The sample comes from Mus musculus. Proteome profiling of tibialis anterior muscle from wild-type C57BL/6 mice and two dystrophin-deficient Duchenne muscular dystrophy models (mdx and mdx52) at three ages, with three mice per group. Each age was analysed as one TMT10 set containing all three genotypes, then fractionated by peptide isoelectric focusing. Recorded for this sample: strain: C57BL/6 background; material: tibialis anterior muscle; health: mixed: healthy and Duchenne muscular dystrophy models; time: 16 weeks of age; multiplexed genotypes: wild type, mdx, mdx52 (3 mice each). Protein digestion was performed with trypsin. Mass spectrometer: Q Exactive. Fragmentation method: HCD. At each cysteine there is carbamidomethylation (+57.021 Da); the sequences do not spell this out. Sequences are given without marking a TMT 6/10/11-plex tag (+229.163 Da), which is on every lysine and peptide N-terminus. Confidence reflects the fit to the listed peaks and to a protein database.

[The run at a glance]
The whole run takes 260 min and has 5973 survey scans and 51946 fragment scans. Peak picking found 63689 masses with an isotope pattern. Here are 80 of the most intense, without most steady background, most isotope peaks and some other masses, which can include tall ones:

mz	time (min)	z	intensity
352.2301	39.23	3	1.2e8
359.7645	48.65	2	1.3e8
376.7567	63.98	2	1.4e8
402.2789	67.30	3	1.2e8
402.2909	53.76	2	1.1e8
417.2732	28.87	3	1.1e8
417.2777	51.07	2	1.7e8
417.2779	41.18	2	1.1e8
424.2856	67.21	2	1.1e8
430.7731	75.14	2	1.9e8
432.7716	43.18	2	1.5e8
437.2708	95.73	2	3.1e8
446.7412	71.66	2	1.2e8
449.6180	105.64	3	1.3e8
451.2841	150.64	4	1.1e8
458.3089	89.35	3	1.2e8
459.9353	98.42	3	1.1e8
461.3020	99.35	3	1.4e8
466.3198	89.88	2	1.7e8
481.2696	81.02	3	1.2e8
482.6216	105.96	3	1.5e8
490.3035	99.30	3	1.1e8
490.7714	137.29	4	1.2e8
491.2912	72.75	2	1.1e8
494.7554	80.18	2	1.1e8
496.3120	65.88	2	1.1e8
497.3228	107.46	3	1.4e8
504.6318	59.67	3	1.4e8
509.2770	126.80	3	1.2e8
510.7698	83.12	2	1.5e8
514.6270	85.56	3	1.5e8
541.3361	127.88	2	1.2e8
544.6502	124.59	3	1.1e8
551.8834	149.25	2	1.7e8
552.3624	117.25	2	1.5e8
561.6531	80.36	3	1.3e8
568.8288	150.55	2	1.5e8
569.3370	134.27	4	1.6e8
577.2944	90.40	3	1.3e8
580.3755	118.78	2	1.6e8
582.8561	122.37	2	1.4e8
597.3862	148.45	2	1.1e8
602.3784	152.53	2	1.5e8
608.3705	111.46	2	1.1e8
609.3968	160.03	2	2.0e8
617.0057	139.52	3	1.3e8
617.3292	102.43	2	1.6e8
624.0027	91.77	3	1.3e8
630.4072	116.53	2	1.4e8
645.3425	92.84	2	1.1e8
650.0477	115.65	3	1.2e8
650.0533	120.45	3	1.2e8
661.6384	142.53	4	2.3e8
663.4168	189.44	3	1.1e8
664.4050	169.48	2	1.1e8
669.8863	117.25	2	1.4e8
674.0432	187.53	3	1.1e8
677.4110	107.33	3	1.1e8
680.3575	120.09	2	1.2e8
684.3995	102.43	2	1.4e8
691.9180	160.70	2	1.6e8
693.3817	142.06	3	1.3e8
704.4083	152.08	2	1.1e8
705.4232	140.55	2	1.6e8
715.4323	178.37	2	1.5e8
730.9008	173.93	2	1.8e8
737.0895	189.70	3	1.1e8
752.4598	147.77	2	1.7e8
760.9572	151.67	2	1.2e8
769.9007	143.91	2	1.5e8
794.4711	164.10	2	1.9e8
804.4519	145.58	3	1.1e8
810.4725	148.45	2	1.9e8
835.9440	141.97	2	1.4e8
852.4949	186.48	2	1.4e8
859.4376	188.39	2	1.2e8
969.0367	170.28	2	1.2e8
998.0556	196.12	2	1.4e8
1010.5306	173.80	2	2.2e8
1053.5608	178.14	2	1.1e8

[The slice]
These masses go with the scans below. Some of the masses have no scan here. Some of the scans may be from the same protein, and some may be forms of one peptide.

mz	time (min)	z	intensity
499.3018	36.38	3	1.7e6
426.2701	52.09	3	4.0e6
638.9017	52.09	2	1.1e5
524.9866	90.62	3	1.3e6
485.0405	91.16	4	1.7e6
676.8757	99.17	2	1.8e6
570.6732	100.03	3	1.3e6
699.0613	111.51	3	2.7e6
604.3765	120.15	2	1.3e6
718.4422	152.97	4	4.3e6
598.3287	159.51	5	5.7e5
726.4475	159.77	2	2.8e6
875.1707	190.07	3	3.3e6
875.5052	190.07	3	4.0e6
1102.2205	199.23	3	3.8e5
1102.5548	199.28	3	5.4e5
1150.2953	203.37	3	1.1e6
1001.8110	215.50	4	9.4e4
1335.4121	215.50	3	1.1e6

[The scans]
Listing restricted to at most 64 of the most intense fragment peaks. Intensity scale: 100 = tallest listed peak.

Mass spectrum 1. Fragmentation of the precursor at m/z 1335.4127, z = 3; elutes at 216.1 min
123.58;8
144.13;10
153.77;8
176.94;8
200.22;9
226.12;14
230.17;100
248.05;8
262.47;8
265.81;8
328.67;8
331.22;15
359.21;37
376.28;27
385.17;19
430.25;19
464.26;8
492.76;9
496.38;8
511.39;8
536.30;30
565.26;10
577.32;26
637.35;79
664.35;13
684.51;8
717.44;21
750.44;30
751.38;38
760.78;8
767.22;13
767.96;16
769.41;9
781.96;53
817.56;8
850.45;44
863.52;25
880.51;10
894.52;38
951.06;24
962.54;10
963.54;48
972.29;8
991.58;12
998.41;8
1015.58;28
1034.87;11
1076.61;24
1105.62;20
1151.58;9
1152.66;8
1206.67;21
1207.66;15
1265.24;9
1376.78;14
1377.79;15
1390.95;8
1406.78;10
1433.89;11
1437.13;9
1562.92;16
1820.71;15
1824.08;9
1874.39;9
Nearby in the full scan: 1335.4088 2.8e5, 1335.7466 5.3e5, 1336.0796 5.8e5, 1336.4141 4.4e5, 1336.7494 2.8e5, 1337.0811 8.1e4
Assignments: [(376.28, "y_1 +K"), (536.30, "y_2 +C"), (637.35, "y_3 +T"), (750.44, "y_4 +I"), (863.52, "y_5 +L"), (991.58, "y_6 +Q"), (1105.62, "y_7 +N"), (1206.67, "y_8 +T"), (1376.78, "y_10 +GI"), (359.21, "b_1 +E"), (430.25, "b_2 +A"), (577.32, "b_3 +F"), (664.35, "b_4 +S"), (751.38, "b_5 +S"), (850.45, "b_6 +V"), (963.54, "b_7 +I"), (1076.61, "b_8 +I"), (1433.89, "b_9 +K"), (717.44, "b_9++"), (1562.92, "b_10 +E"), (781.96, "b_10++"), (894.52, "b_12++ +PQ"), (951.06, "b_13++ +I"), (1015.58, "b_14++ +E"), (1207.66, "b_18++"), (331.22, "a_1"), (226.12, "int(PQ)"), (385.17, "int(PTAD)"), (230.17, "intact tag"), (1377.79, "y_10 isotope")]
Candidates:
#1 EAFSSVIIKEPQIEPTADLTGITNQLITCK [secure]
Protein: Titin (Ttn, A2ASS6)

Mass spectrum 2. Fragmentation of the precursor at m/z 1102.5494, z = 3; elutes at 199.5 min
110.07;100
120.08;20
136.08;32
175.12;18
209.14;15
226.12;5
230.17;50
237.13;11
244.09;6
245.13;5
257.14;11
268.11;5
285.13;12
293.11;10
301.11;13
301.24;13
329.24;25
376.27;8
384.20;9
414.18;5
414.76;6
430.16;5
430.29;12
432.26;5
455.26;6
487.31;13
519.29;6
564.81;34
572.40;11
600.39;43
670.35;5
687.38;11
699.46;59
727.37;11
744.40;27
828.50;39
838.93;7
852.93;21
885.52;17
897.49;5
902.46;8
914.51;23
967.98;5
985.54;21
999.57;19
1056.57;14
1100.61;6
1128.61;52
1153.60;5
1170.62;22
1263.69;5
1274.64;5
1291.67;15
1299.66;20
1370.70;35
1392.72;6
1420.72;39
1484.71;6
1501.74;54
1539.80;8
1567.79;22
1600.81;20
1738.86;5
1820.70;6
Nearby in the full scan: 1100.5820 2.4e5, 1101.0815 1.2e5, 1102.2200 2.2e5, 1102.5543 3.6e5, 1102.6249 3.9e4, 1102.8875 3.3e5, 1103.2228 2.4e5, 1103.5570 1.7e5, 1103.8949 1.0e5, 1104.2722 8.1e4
Assignments: [(175.12, "y_1 +R"), (432.26, "y_4 +GIS"), (519.29, "y_5 +S"), (687.38, "y_7 +PA"), (744.40, "y_8 +G"), (914.51, "y_10 +GI"), (985.54, "y_11 +A"), (1056.57, "y_12 +A"), (1170.62, "y_13 +N"), (1299.66, "y_14 +E"), (1370.70, "y_15 +A"), (1501.74, "y_16 +M"), (1600.81, "y_17 +V"), (329.24, "b_1 +V"), (430.29, "b_2 +T"), (487.31, "b_3 +G"), (600.39, "b_4 +L"), (699.46, "b_5 +V"), (828.50, "b_6 +E"), (885.52, "b_7 +G"), (999.57, "b_8 +N"), (1128.61, "b_9 +E"), (1291.67, "b_10 +Y"), (1420.72, "b_11 +E"), (1567.79, "b_12 +F"), (852.93, "b_13++ +H"), (902.46, "b_14++ +V"), (967.98, "b_15++ +M"), (245.13, "y_2-NH3"), (670.35, "y_7-NH3"), (727.37, "y_8-NH3"), (1153.60, "y_13-NH3"), (1484.71, "y_16-NH3"), (1274.64, "b_10-NH3"), (301.24, "a_1"), (572.40, "a_4"), (1100.61, "a_9"), (1263.69, "a_10"), (1392.72, "a_11"), (1539.80, "a_12"), (209.14, "int(HV-CO)"), (226.12, "int(GPA)"), (237.13, "int(HV)"), (244.09, "int(NE)"), (257.14, "int(FH-CO)"), (285.13, "int(FH)"), (293.11, "int(EY)"), (301.11, "int(EGN)"), (384.20, "int(FHV)"), (414.18, "int(EFH)"), (430.16, "int(EGNE)"), (110.07, "immonium H"), (120.08, "immonium F"), (136.08, "immonium Y"), (230.17, "intact tag")]
Candidates:
#1 VTGLVEGNEYEFHVMAENAAGIGPASGISR picked at isotope +1 [probable]
Protein: Titin (Ttn, A2ASS6)

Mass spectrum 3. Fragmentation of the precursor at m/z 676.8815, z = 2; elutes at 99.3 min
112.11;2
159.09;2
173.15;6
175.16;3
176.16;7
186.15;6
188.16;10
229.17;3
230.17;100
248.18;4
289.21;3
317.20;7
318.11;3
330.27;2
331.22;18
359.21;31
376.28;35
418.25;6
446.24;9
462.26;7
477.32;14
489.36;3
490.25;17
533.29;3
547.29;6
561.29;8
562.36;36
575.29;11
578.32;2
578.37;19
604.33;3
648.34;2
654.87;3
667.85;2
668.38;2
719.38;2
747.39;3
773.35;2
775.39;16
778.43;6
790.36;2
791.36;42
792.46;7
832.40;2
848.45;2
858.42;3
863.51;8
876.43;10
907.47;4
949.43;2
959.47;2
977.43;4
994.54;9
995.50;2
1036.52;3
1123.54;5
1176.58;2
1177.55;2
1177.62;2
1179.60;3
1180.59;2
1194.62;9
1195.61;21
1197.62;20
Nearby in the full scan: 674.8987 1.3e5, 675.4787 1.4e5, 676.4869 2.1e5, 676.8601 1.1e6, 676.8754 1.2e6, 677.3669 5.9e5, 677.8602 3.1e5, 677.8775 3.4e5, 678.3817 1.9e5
Assignments: [(376.28, "y_1 +K"), (477.32, "y_2 +T"), (578.37, "y_3 +T"), (792.46, "y_5 +DV"), (863.51, "y_6 +A"), (994.54, "y_7 +M"), (359.21, "b_1 +E"), (490.25, "b_2 +M"), (561.29, "b_3 +A"), (775.39, "b_5 +DV"), (876.43, "b_6 +T"), (858.42, "b_6-H2O"), (959.47, "b_7-H2O"), (331.22, "a_1"), (462.26, "a_2"), (533.29, "a_3"), (747.39, "a_5"), (848.45, "a_6"), (318.11, "int(MAD)"), (230.17, "intact tag")]
Candidates:
#1 EMADVTTK [secure]
Protein: Titin (Ttn, A2ASS6)

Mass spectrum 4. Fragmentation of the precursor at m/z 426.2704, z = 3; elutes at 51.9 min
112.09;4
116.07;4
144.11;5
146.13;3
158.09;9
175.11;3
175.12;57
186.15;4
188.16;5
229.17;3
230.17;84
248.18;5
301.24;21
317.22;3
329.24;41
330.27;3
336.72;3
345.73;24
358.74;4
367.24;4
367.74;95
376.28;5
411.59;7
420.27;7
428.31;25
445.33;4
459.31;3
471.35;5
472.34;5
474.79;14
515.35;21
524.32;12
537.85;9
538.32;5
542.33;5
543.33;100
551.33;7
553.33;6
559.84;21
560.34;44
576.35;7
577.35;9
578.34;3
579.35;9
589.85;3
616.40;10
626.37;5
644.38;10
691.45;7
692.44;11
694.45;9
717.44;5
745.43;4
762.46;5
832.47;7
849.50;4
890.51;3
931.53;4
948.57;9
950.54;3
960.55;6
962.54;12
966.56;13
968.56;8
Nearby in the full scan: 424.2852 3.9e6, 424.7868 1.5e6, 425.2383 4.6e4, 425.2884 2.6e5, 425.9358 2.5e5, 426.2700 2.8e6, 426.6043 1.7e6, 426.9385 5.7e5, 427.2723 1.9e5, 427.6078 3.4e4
Assignments: [(175.12, "y_1 +R"), (317.22, "y_3++ +TK"), (367.74, "y_4++ +T"), (849.50, "y_5 +D"), (948.57, "y_6 +V"), (474.79, "y_6++"), (329.24, "b_1 +V"), (428.31, "b_2 +V"), (543.33, "b_3 +D"), (644.38, "b_4 +T"), (745.43, "b_5 +T"), (158.09, "y_1-NH3"), (616.40, "y_3-NH3"), (717.44, "y_4-NH3"), (358.74, "y_4-H2O++"), (832.47, "y_5-NH3"), (931.53, "y_6-NH3"), (626.37, "b_4-H2O"), (301.24, "a_1"), (420.27, "parent-H2O+++"), (459.31, "int(TK)"), (112.09, "immonium R-NH3"), (230.17, "intact tag")]
Candidates:
#1 VVDTTKR [secure]
Protein: Titin (Ttn, A2ASS6)

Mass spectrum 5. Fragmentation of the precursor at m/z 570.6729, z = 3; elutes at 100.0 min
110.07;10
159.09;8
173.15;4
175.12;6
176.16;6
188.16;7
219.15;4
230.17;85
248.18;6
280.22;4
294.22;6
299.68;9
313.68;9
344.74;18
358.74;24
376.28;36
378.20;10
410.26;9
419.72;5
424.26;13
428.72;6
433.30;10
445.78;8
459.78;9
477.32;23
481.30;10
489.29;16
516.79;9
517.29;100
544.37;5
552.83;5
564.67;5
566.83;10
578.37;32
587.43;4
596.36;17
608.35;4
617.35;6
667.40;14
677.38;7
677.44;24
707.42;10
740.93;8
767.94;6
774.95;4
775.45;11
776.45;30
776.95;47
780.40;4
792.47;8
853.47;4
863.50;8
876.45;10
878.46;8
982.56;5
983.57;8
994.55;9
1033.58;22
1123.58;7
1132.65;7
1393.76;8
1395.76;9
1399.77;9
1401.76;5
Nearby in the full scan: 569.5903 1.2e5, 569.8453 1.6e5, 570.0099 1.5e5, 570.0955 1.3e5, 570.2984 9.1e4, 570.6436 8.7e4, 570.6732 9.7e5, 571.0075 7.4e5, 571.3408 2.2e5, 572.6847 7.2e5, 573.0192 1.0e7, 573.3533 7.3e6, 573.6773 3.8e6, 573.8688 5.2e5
Relative to scan 3, this peptide measures about 357.25 Da heavier. Shared peaks include that scan's y_1, y_2, y_3, y_5, y_6 and y_7. Shifted by that mass: scan 3's b_5 to 1132.65 (b_6 here).
Assignments: [(376.28, "y_1 +K"), (477.32, "y_2 +T"), (578.37, "y_3 +T"), (677.44, "y_4 +V"), (792.47, "y_5 +D"), (863.50, "y_6 +A"), (994.55, "y_7 +M"), (1123.58, "y_8 +E"), (587.43, "b_1 +K"), (294.22, "b_1++"), (358.74, "b_2++ +E"), (424.26, "b_3++ +M"), (459.78, "b_4++ +A"), (1033.58, "b_5 +D"), (517.29, "b_5++"), (1132.65, "b_6 +V"), (566.83, "b_6++"), (617.35, "b_7++ +T"), (775.45, "y_5-NH3"), (608.35, "b_7-H2O++"), (564.67, "parent-H2O+++"), (230.17, "intact tag")]
Candidates:
#1 KEMADVTTK [secure]
Protein: Titin (Ttn, A2ASS6)
Probable second peptide in the scan: ASTHETWAYGK (3+, m/z 570.31): y_2 433.30, b_3 489.29, y_3 596.36, y_4 667.40, y_5 853.47

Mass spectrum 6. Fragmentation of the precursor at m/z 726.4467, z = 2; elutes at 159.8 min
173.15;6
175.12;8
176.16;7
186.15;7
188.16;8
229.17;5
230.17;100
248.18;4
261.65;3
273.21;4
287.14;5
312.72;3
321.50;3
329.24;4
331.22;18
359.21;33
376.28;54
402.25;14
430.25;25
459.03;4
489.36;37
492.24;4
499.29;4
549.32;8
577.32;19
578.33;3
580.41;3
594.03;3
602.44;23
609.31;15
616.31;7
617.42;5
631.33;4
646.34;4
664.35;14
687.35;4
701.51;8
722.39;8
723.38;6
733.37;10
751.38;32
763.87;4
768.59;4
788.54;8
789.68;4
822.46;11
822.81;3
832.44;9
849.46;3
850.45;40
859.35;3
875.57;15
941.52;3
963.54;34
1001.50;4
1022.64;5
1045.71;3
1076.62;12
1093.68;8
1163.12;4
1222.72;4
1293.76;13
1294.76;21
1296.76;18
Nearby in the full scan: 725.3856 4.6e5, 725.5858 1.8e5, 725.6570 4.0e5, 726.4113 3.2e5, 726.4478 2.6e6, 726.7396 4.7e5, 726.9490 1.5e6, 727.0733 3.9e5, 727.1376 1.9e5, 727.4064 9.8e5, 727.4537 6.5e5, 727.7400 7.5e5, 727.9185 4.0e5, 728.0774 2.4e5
Against scan 1, this peptide measures about 2552.34 Da lighter. Recurring here: scan 1's b_2, b_3, b_4, b_5, b_6, b_7, b_8 and y_1.
Assignments: [(376.28, "y_1 +K"), (489.36, "y_2 +I"), (602.44, "y_3 +I"), (701.51, "y_4 +V"), (788.54, "y_5 +S"), (875.57, "y_6 +S"), (1022.64, "y_7 +F"), (1093.68, "y_8 +A"), (359.21, "b_1 +E"), (430.25, "b_2 +A"), (577.32, "b_3 +F"), (664.35, "b_4 +S"), (751.38, "b_5 +S"), (850.45, "b_6 +V"), (963.54, "b_7 +I"), (1076.62, "b_8 +I"), (646.34, "b_4-H2O"), (733.37, "b_5-H2O"), (832.44, "b_6-H2O"), (331.22, "a_1"), (402.25, "a_2"), (549.32, "a_3"), (723.38, "a_5"), (822.46, "a_6"), (230.17, "intact tag"), (578.33, "b_3 isotope")]
Candidates:
#1 EAFSSVIIK [secure]
Protein: Titin (Ttn, A2ASS6)

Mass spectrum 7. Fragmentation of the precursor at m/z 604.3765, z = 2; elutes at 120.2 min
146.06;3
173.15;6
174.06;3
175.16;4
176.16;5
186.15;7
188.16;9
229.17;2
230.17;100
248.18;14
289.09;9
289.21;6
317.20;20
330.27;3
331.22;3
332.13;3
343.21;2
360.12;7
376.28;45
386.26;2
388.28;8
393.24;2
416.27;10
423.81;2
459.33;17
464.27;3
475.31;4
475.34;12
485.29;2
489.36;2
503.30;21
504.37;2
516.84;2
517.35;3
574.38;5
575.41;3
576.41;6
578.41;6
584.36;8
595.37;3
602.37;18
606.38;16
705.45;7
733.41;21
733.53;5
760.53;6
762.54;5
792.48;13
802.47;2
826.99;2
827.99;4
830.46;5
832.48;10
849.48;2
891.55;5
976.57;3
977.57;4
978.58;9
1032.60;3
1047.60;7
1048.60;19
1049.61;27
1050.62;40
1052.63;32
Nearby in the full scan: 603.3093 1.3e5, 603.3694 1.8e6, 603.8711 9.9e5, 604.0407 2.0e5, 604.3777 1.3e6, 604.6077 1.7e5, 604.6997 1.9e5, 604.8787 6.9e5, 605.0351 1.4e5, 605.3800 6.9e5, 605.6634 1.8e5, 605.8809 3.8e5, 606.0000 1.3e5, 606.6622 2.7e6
Assignments: [(376.28, "y_1 +K"), (475.34, "y_2 +V"), (606.38, "y_3 +M"), (705.45, "y_4 +V"), (792.48, "y_5 +S"), (891.55, "y_6 +V"), (317.20, "b_1 +S"), (416.27, "b_2 +V"), (503.30, "b_3 +S"), (602.37, "b_4 +V"), (733.41, "b_5 +M"), (832.48, "b_6 +V"), (485.29, "b_3-H2O"), (584.36, "b_4-H2O"), (289.21, "a_1"), (388.28, "a_2"), (475.31, "a_3"), (574.38, "a_4"), (595.37, "parent-H2O++"), (230.17, "intact tag")]
Candidates:
#1 SVSVMVK [secure]
Protein: Titin (Ttn, A2ASS6)

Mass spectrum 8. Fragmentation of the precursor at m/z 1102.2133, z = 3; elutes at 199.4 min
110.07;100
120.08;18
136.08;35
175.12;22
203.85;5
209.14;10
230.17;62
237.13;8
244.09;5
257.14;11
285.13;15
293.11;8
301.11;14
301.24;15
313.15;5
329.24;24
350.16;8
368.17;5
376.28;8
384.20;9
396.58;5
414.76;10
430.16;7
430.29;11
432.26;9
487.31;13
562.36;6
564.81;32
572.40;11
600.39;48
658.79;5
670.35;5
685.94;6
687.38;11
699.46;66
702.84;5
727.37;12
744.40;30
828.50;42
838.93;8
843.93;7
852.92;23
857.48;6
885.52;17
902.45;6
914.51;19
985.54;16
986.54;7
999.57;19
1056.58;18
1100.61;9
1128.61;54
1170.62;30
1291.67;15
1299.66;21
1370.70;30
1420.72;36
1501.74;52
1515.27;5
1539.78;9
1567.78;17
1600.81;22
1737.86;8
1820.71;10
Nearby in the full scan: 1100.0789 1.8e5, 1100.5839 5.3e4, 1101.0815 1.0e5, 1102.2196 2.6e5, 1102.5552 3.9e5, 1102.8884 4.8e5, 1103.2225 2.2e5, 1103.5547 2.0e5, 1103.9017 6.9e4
Assignments: [(175.12, "y_1 +R"), (432.26, "y_4 +GIS"), (687.38, "y_7 +PAS"), (744.40, "y_8 +G"), (857.48, "y_9 +I"), (914.51, "y_10 +G"), (985.54, "y_11 +A"), (1056.58, "y_12 +A"), (1170.62, "y_13 +N"), (1299.66, "y_14 +E"), (1370.70, "y_15 +A"), (1501.74, "y_16 +M"), (1600.81, "y_17 +V"), (1737.86, "y_18 +H"), (329.24, "b_1 +V"), (430.29, "b_2 +T"), (487.31, "b_3 +G"), (600.39, "b_4 +L"), (699.46, "b_5 +V"), (828.50, "b_6 +E"), (885.52, "b_7 +G"), (999.57, "b_8 +N"), (1128.61, "b_9 +E"), (1291.67, "b_10 +Y"), (1420.72, "b_11 +E"), (1567.78, "b_12 +F"), (852.92, "b_13++ +H"), (902.45, "b_14++ +V"), (670.35, "y_7-NH3"), (727.37, "y_8-NH3"), (843.93, "b_13-H2O++"), (301.24, "a_1"), (572.40, "a_4"), (1100.61, "a_9"), (1539.78, "a_12"), (209.14, "int(HV-CO)"), (237.13, "int(HV)"), (244.09, "int(NE)"), (257.14, "int(FH-CO)"), (285.13, "int(FH)"), (293.11, "int(EY)"), (301.11, "int(EGN)"), (313.15, "int(GPAS)"), (368.17, "int(HVM)"), (384.20, "int(FHV)"), (430.16, "int(EGNE)"), (110.07, "immonium H"), (120.08, "immonium F"), (136.08, "immonium Y"), (230.17, "intact tag"), (986.54, "y_11 isotope")]
Candidates:
#1 VTGLVEGNEYEFHVMAENAAGIGPASGISR [probable]
Protein: Titin (Ttn, A2ASS6)

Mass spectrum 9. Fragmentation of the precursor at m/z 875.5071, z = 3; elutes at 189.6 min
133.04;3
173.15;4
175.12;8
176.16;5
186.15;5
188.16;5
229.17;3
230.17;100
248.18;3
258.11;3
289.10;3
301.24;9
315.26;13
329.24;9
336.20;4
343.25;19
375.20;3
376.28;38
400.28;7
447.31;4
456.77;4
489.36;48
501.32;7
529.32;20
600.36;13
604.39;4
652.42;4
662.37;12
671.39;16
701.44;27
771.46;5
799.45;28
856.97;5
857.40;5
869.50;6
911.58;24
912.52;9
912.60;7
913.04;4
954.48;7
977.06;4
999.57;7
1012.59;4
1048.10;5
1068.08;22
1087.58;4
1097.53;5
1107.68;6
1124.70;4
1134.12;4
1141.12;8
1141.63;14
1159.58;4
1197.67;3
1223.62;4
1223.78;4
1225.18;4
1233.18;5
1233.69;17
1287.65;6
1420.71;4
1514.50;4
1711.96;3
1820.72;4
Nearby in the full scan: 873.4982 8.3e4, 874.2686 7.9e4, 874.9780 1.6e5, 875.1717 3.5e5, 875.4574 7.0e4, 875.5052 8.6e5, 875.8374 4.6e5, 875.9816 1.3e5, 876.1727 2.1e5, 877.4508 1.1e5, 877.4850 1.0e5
Assignments: [(376.28, "y_1 +K"), (489.36, "y_2 +I"), (604.39, "y_3 +D"), (701.44, "y_4 +P"), (911.58, "y_6 +PL"), (1124.70, "y_8 +GR"), (1223.78, "y_9 +V"), (1711.96, "y_13"), (913.04, "y_14++ +L"), (977.06, "y_15++ +Q"), (1012.59, "y_16++ +A"), (1048.10, "y_17++ +A"), (1141.12, "y_19++ +GE"), (343.25, "b_1 +L"), (400.28, "b_2 +G"), (529.32, "b_3 +E"), (600.36, "b_4 +A"), (671.39, "b_5 +A"), (799.45, "b_6 +Q"), (999.57, "b_8 +LS"), (1287.65, "b_10 +CQ"), (856.97, "b_14++"), (1068.08, "b_18++"), (1107.68, "y_8-NH3"), (315.26, "a_1"), (501.32, "a_3"), (771.46, "a_6"), (869.50, "parent-NH3+++"), (258.11, "int(GEA)"), (289.10, "int(CQ)"), (133.04, "immonium C(cam)"), (230.17, "intact tag"), (1141.63, "y_19++ isotope")]
Candidates:
#1 LGEAAQLSCQIVGRPLPDIK picked at isotope +1 [probable]
Protein: Titin (Ttn, A2ASS6)

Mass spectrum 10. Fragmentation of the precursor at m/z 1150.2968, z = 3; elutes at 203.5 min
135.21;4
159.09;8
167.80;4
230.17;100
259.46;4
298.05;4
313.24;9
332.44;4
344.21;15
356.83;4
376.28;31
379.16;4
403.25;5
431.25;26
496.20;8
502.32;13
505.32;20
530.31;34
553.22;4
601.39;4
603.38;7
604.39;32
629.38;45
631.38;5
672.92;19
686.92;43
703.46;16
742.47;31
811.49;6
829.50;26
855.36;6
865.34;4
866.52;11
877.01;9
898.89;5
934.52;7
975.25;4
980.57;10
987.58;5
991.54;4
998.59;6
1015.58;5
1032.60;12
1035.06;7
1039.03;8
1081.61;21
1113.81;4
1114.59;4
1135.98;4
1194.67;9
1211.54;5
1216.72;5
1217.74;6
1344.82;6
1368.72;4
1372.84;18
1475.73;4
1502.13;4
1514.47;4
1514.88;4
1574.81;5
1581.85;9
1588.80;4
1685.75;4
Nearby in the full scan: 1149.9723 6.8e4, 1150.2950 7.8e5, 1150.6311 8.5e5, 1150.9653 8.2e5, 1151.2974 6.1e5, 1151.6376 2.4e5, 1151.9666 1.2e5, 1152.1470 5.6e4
Assignments: [(376.28, "y_1 +K"), (505.32, "y_2 +E"), (604.39, "y_3 +V"), (703.46, "y_4 +V"), (866.52, "y_5 +Y"), (980.57, "y_6 +N"), (1081.61, "y_7 +T"), (1581.85, "y_12"), (1039.03, "y_17++"), (344.21, "b_1 +N"), (431.25, "b_2 +S"), (530.31, "b_3 +V"), (629.38, "b_4 +V"), (742.47, "b_5 +I"), (829.50, "b_6 +S"), (1015.58, "b_7 +W"), (1372.84, "b_8 +K"), (686.92, "b_8++"), (877.01, "b_12++"), (934.52, "b_13++ +D"), (991.54, "b_15++ +GG"), (1035.06, "b_16++ +S"), (811.49, "b_6-H2O"), (403.25, "a_2"), (502.32, "a_3"), (601.39, "a_4"), (987.58, "a_7"), (379.16, "int(TNY)"), (496.20, "int(PPADD)"), (553.22, "int(PPADDG)"), (631.38, "int(SWK)"), (159.09, "immonium W"), (230.17, "intact tag")]
Candidates:
#1 NSVVISWKPPADDGGSWITNYVVEK [secure]
Protein: Titin (Ttn, A2ASS6)

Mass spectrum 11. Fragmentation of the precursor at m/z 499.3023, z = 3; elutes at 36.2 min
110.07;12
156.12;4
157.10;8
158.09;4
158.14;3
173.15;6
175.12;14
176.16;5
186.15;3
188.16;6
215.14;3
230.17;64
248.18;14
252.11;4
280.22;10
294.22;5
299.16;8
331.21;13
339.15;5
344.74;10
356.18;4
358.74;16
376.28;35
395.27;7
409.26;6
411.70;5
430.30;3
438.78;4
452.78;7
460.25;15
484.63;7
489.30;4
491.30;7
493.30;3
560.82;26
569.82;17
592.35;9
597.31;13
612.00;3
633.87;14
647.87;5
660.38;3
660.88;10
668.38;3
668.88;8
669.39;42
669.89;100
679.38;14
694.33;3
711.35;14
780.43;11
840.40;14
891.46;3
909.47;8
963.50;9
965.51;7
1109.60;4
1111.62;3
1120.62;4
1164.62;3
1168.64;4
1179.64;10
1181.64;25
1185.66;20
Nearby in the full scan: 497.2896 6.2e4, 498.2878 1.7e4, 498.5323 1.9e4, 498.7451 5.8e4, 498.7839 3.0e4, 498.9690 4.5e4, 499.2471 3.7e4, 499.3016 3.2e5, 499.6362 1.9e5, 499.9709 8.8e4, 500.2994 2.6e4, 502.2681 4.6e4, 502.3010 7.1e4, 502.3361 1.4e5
Assignments: [(376.28, "y_1 +K"), (491.30, "y_2 +D"), (592.35, "y_3 +T"), (679.38, "y_4 +S"), (780.43, "y_5 +T"), (909.47, "y_6 +E"), (294.22, "b_1++ +K"), (358.74, "b_2++ +E"), (409.26, "b_3++ +T"), (452.78, "b_4++ +S"), (1120.62, "b_6 +TD"), (560.82, "b_6++"), (891.46, "y_6-H2O"), (493.30, "parent-H2O+++"), (230.17, "intact tag")]
Candidates:
#1 KETSTDK [secure]
Protein: Titin (Ttn, A2ASS6)

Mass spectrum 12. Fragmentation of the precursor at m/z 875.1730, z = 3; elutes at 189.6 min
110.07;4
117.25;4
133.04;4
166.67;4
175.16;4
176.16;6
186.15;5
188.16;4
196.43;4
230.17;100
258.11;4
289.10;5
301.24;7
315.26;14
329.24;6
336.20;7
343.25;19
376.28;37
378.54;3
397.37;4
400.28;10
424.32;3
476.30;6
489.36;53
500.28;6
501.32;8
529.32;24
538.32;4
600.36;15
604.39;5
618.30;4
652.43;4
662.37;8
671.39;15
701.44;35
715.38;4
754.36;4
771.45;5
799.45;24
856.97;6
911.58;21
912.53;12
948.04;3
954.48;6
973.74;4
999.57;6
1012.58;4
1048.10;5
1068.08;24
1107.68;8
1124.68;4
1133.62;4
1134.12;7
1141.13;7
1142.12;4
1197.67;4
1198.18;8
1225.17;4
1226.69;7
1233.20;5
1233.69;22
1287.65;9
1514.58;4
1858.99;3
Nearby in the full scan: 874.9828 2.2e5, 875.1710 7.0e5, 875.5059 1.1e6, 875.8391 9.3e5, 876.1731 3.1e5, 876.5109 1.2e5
Assignments: [(376.28, "y_1 +K"), (489.36, "y_2 +I"), (604.39, "y_3 +D"), (701.44, "y_4 +P"), (911.58, "y_6 +PL"), (1012.58, "y_16++"), (1048.10, "y_17++ +A"), (1141.13, "y_19++ +GE"), (343.25, "b_1 +L"), (400.28, "b_2 +G"), (529.32, "b_3 +E"), (600.36, "b_4 +A"), (671.39, "b_5 +A"), (799.45, "b_6 +Q"), (999.57, "b_8 +LS"), (1287.65, "b_10 +CQ"), (856.97, "b_14++"), (1068.08, "b_18++"), (1107.68, "y_8-NH3"), (315.26, "a_1"), (501.32, "a_3"), (771.45, "a_6"), (258.11, "int(GEA)"), (289.10, "int(CQ)"), (133.04, "immonium C(cam)"), (230.17, "intact tag")]
Candidates:
#1 LGEAAQLSCQIVGRPLPDIK [secure]
Protein: Titin (Ttn, A2ASS6)

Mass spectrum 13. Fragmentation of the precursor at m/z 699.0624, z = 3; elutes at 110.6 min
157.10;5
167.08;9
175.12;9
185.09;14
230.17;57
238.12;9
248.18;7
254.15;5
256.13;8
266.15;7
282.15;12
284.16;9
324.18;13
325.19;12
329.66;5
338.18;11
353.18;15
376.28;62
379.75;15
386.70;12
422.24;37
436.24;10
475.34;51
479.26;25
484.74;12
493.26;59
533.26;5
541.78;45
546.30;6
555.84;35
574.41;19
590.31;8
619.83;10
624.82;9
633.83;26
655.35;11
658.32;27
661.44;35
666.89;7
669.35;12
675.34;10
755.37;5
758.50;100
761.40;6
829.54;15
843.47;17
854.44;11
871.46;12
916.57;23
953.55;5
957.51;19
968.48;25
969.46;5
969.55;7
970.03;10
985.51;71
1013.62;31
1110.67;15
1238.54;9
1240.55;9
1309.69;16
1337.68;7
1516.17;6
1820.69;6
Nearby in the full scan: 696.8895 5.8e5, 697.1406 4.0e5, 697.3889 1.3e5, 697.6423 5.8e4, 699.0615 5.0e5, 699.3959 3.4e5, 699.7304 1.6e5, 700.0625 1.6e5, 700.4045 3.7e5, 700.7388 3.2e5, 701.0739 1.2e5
Assignments: [(376.28, "y_1 +K"), (475.34, "y_2 +V"), (574.41, "y_3 +V"), (661.44, "y_4 +S"), (758.50, "y_5 +P"), (379.75, "y_5++"), (829.54, "y_6 +A"), (916.57, "y_7 +S"), (1013.62, "y_8 +P"), (1110.67, "y_9 +P"), (555.84, "y_9++"), (546.30, "b_2 +CR"), (675.34, "b_3 +E"), (338.18, "b_3++"), (386.70, "b_4++ +P"), (871.46, "b_5 +V"), (436.24, "b_5++"), (985.51, "b_6 +N"), (493.26, "b_6++"), (541.78, "b_7++ +P"), (590.31, "b_8++ +P"), (633.83, "b_9++ +S"), (1337.68, "b_10 +A"), (669.35, "b_10++"), (658.32, "b_3-NH3"), (329.66, "b_3-NH3++"), (755.37, "b_4-NH3"), (854.44, "b_5-NH3"), (968.48, "b_6-NH3"), (484.74, "b_6-NH3++"), (624.82, "b_9-H2O++"), (843.47, "a_5"), (957.51, "a_6"), (1309.69, "a_10"), (157.10, "int(PS-CO)"), (167.08, "int(PS-H2O)"), (185.09, "int(PS)"), (238.12, "int(PSA-H2O)"), (256.13, "int(PSA)"), (266.15, "int(PSV-H2O)"), (282.15, "int(PPS)"), (284.16, "int(PSV)"), (353.18, "int(PPSA)"), (230.17, "intact tag")]
Candidates:
#1 CREPVNPPSAPSVVK [secure]
Protein: Titin (Ttn, A2ASS6)

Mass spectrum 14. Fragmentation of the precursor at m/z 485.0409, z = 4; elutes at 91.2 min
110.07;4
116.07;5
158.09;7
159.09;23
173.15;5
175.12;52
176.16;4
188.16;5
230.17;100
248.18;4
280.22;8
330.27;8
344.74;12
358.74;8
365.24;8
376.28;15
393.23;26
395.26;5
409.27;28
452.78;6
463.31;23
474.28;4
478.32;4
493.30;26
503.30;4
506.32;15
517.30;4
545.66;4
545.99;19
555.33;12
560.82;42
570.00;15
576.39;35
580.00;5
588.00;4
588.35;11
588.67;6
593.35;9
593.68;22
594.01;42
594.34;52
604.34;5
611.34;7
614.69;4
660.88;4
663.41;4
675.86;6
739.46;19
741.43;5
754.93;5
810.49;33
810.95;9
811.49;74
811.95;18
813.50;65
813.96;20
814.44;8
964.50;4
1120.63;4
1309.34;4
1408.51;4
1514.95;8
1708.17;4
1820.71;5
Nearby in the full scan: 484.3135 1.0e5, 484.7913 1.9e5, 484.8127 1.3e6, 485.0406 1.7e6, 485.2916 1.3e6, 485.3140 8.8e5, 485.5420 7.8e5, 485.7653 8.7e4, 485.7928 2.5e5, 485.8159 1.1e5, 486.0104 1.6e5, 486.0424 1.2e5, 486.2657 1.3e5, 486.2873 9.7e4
Relative to scan 11, the neutral mass is about 441.25 Da heavier. The peaks in common include scan 11's b_2++, b_3++, b_4++, b_6 and b_6++.
Assignments: [(175.12, "y_1 +R"), (517.30, "y_6++"), (611.34, "y_8++ +TS"), (675.86, "y_9++ +E"), (358.74, "b_2++ +KE"), (409.27, "b_3++ +T"), (452.78, "b_4++ +S"), (503.30, "b_5++ +T"), (1120.63, "b_6 +D"), (560.82, "b_6++"), (739.46, "b_7++ +K"), (493.30, "b_7+++"), (555.33, "b_8+++ +W"), (588.35, "b_9+++ +V"), (158.09, "y_1-NH3"), (159.09, "immonium W"), (230.17, "intact tag"), (588.67, "b_9+++ isotope")]
Candidates:
#1 KETSTDKWVR [secure]
Protein: Titin (Ttn, A2ASS6)

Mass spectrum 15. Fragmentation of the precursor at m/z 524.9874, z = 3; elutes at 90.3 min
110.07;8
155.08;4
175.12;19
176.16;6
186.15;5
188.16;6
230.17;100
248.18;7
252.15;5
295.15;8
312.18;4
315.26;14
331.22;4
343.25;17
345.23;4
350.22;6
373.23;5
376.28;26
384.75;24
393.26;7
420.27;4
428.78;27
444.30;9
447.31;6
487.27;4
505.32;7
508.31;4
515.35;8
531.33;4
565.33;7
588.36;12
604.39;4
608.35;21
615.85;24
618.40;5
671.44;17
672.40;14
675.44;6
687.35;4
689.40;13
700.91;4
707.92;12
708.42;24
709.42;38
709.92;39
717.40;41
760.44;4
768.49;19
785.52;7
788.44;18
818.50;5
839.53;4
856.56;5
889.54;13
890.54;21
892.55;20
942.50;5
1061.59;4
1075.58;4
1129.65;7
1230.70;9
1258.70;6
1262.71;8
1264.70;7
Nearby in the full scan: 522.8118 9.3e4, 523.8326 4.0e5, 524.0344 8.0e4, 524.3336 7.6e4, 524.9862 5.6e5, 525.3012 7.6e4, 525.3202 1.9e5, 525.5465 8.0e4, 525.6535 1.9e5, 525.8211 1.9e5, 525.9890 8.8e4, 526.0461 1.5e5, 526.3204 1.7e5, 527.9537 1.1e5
Assignments: [(376.28, "y_1 +K"), (785.52, "y_5"), (393.26, "y_5++"), (856.56, "y_6 +A"), (428.78, "y_6++"), (1129.65, "y_9 +SGE"), (565.33, "y_9++"), (1230.70, "y_10 +T"), (615.85, "y_10++"), (343.25, "b_1 +L"), (444.30, "b_2 +T"), (531.33, "b_3 +S"), (588.36, "b_4 +G"), (717.40, "b_5 +E"), (788.44, "b_6 +A"), (942.50, "b_8 +PG"), (515.35, "y_2-NH3"), (671.44, "y_4-NH3"), (768.49, "y_5-NH3"), (384.75, "y_5-NH3++"), (839.53, "y_6-NH3"), (420.27, "y_6-NH3++"), (315.26, "a_1"), (689.40, "a_5"), (760.44, "a_6"), (230.17, "intact tag")]
Candidates:
#1 LTSGEAPGVRK [secure]
Protein: Titin (Ttn, A2ASS6)

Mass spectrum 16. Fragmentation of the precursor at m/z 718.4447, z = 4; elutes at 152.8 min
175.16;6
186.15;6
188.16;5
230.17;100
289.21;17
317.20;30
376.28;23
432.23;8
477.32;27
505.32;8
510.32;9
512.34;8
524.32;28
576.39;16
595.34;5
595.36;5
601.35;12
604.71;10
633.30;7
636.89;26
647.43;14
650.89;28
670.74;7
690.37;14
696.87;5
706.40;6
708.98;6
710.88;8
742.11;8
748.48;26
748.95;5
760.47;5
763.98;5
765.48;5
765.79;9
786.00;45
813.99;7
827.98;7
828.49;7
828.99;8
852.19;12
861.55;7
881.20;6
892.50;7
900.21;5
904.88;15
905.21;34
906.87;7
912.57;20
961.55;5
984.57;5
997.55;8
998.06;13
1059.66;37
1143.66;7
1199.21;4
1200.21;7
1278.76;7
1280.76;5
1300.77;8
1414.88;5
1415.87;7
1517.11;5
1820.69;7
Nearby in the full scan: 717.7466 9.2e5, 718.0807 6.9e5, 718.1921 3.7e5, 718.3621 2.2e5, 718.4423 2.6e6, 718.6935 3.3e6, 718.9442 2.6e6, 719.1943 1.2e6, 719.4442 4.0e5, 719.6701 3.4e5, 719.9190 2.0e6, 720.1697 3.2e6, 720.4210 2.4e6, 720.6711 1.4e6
Assignments: [(376.28, "y_1 +K"), (477.32, "y_2 +T"), (576.39, "y_3 +V"), (647.43, "y_4 +A"), (748.48, "y_5 +T"), (861.55, "y_6 +I"), (1059.66, "y_8 +PT"), (786.00, "y_11++ +PGK"), (912.57, "y_14++ +PGV"), (852.19, "y_18+++"), (317.20, "b_1 +S"), (690.37, "b_4 +PFE"), (524.32, "b_5++ +K"), (601.35, "b_7++ +PG"), (1300.77, "b_8 +V"), (650.89, "b_8++"), (604.71, "b_11+++ +PGK"), (670.74, "b_13+++ +PT"), (742.11, "b_15+++ +IT"), (765.79, "b_16+++ +A"), (289.21, "a_1"), (512.34, "int(KPG)"), (765.48, "int(PGVPGK)"), (230.17, "intact tag")]
Candidates:
#1 SPFEKPGVPGKPTITAVTK [secure]
Protein: Titin (Ttn, A2ASS6)

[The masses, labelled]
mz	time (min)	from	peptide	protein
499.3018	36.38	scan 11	KETSTDK	Ttn
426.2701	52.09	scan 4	VVDTTKR	Ttn
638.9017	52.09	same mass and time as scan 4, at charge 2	VVDTTKR	Ttn
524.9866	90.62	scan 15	LTSGEAPGVRK	Ttn
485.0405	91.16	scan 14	KETSTDKWVR	Ttn
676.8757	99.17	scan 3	EMADVTTK	Ttn
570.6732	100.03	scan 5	KEMADVTTK	Ttn
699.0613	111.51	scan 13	CREPVNPPSAPSVVK	Ttn
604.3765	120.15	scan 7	SVSVMVK	Ttn
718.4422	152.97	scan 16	SPFEKPGVPGKPTITAVTK	Ttn
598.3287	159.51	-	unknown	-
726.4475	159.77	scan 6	EAFSSVIIK	Ttn
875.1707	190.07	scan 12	LGEAAQLSCQIVGRPLPDIK	Ttn
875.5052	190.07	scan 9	LGEAAQLSCQIVGRPLPDIK picked at isotope +1	Ttn
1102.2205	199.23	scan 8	VTGLVEGNEYEFHVMAENAAGIGPASGISR	Ttn
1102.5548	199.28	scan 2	VTGLVEGNEYEFHVMAENAAGIGPASGISR picked at isotope +1	Ttn
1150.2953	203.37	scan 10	NSVVISWKPPADDGGSWITNYVVEK	Ttn
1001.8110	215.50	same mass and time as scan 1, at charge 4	EAFSSVIIKEPQIEPTADLTGITNQLITCK	Ttn
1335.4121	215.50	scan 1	EAFSSVIIKEPQIEPTADLTGITNQLITCK	Ttn

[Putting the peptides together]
- Scans 1, 2, 3, 4, 5, 6, 7, 8, 9, 10, 11, 12, 13, 14, 15 and 16: 14 peptides of Titin (Ttn, A2ASS6). These scans cover residues 30003-30032, 30036-30050, 30420-30449, 30919-30925, 31139-31145, 32158-32167, 32316-32354, 32527-32551 and 32609-32627 of its 35213 residues.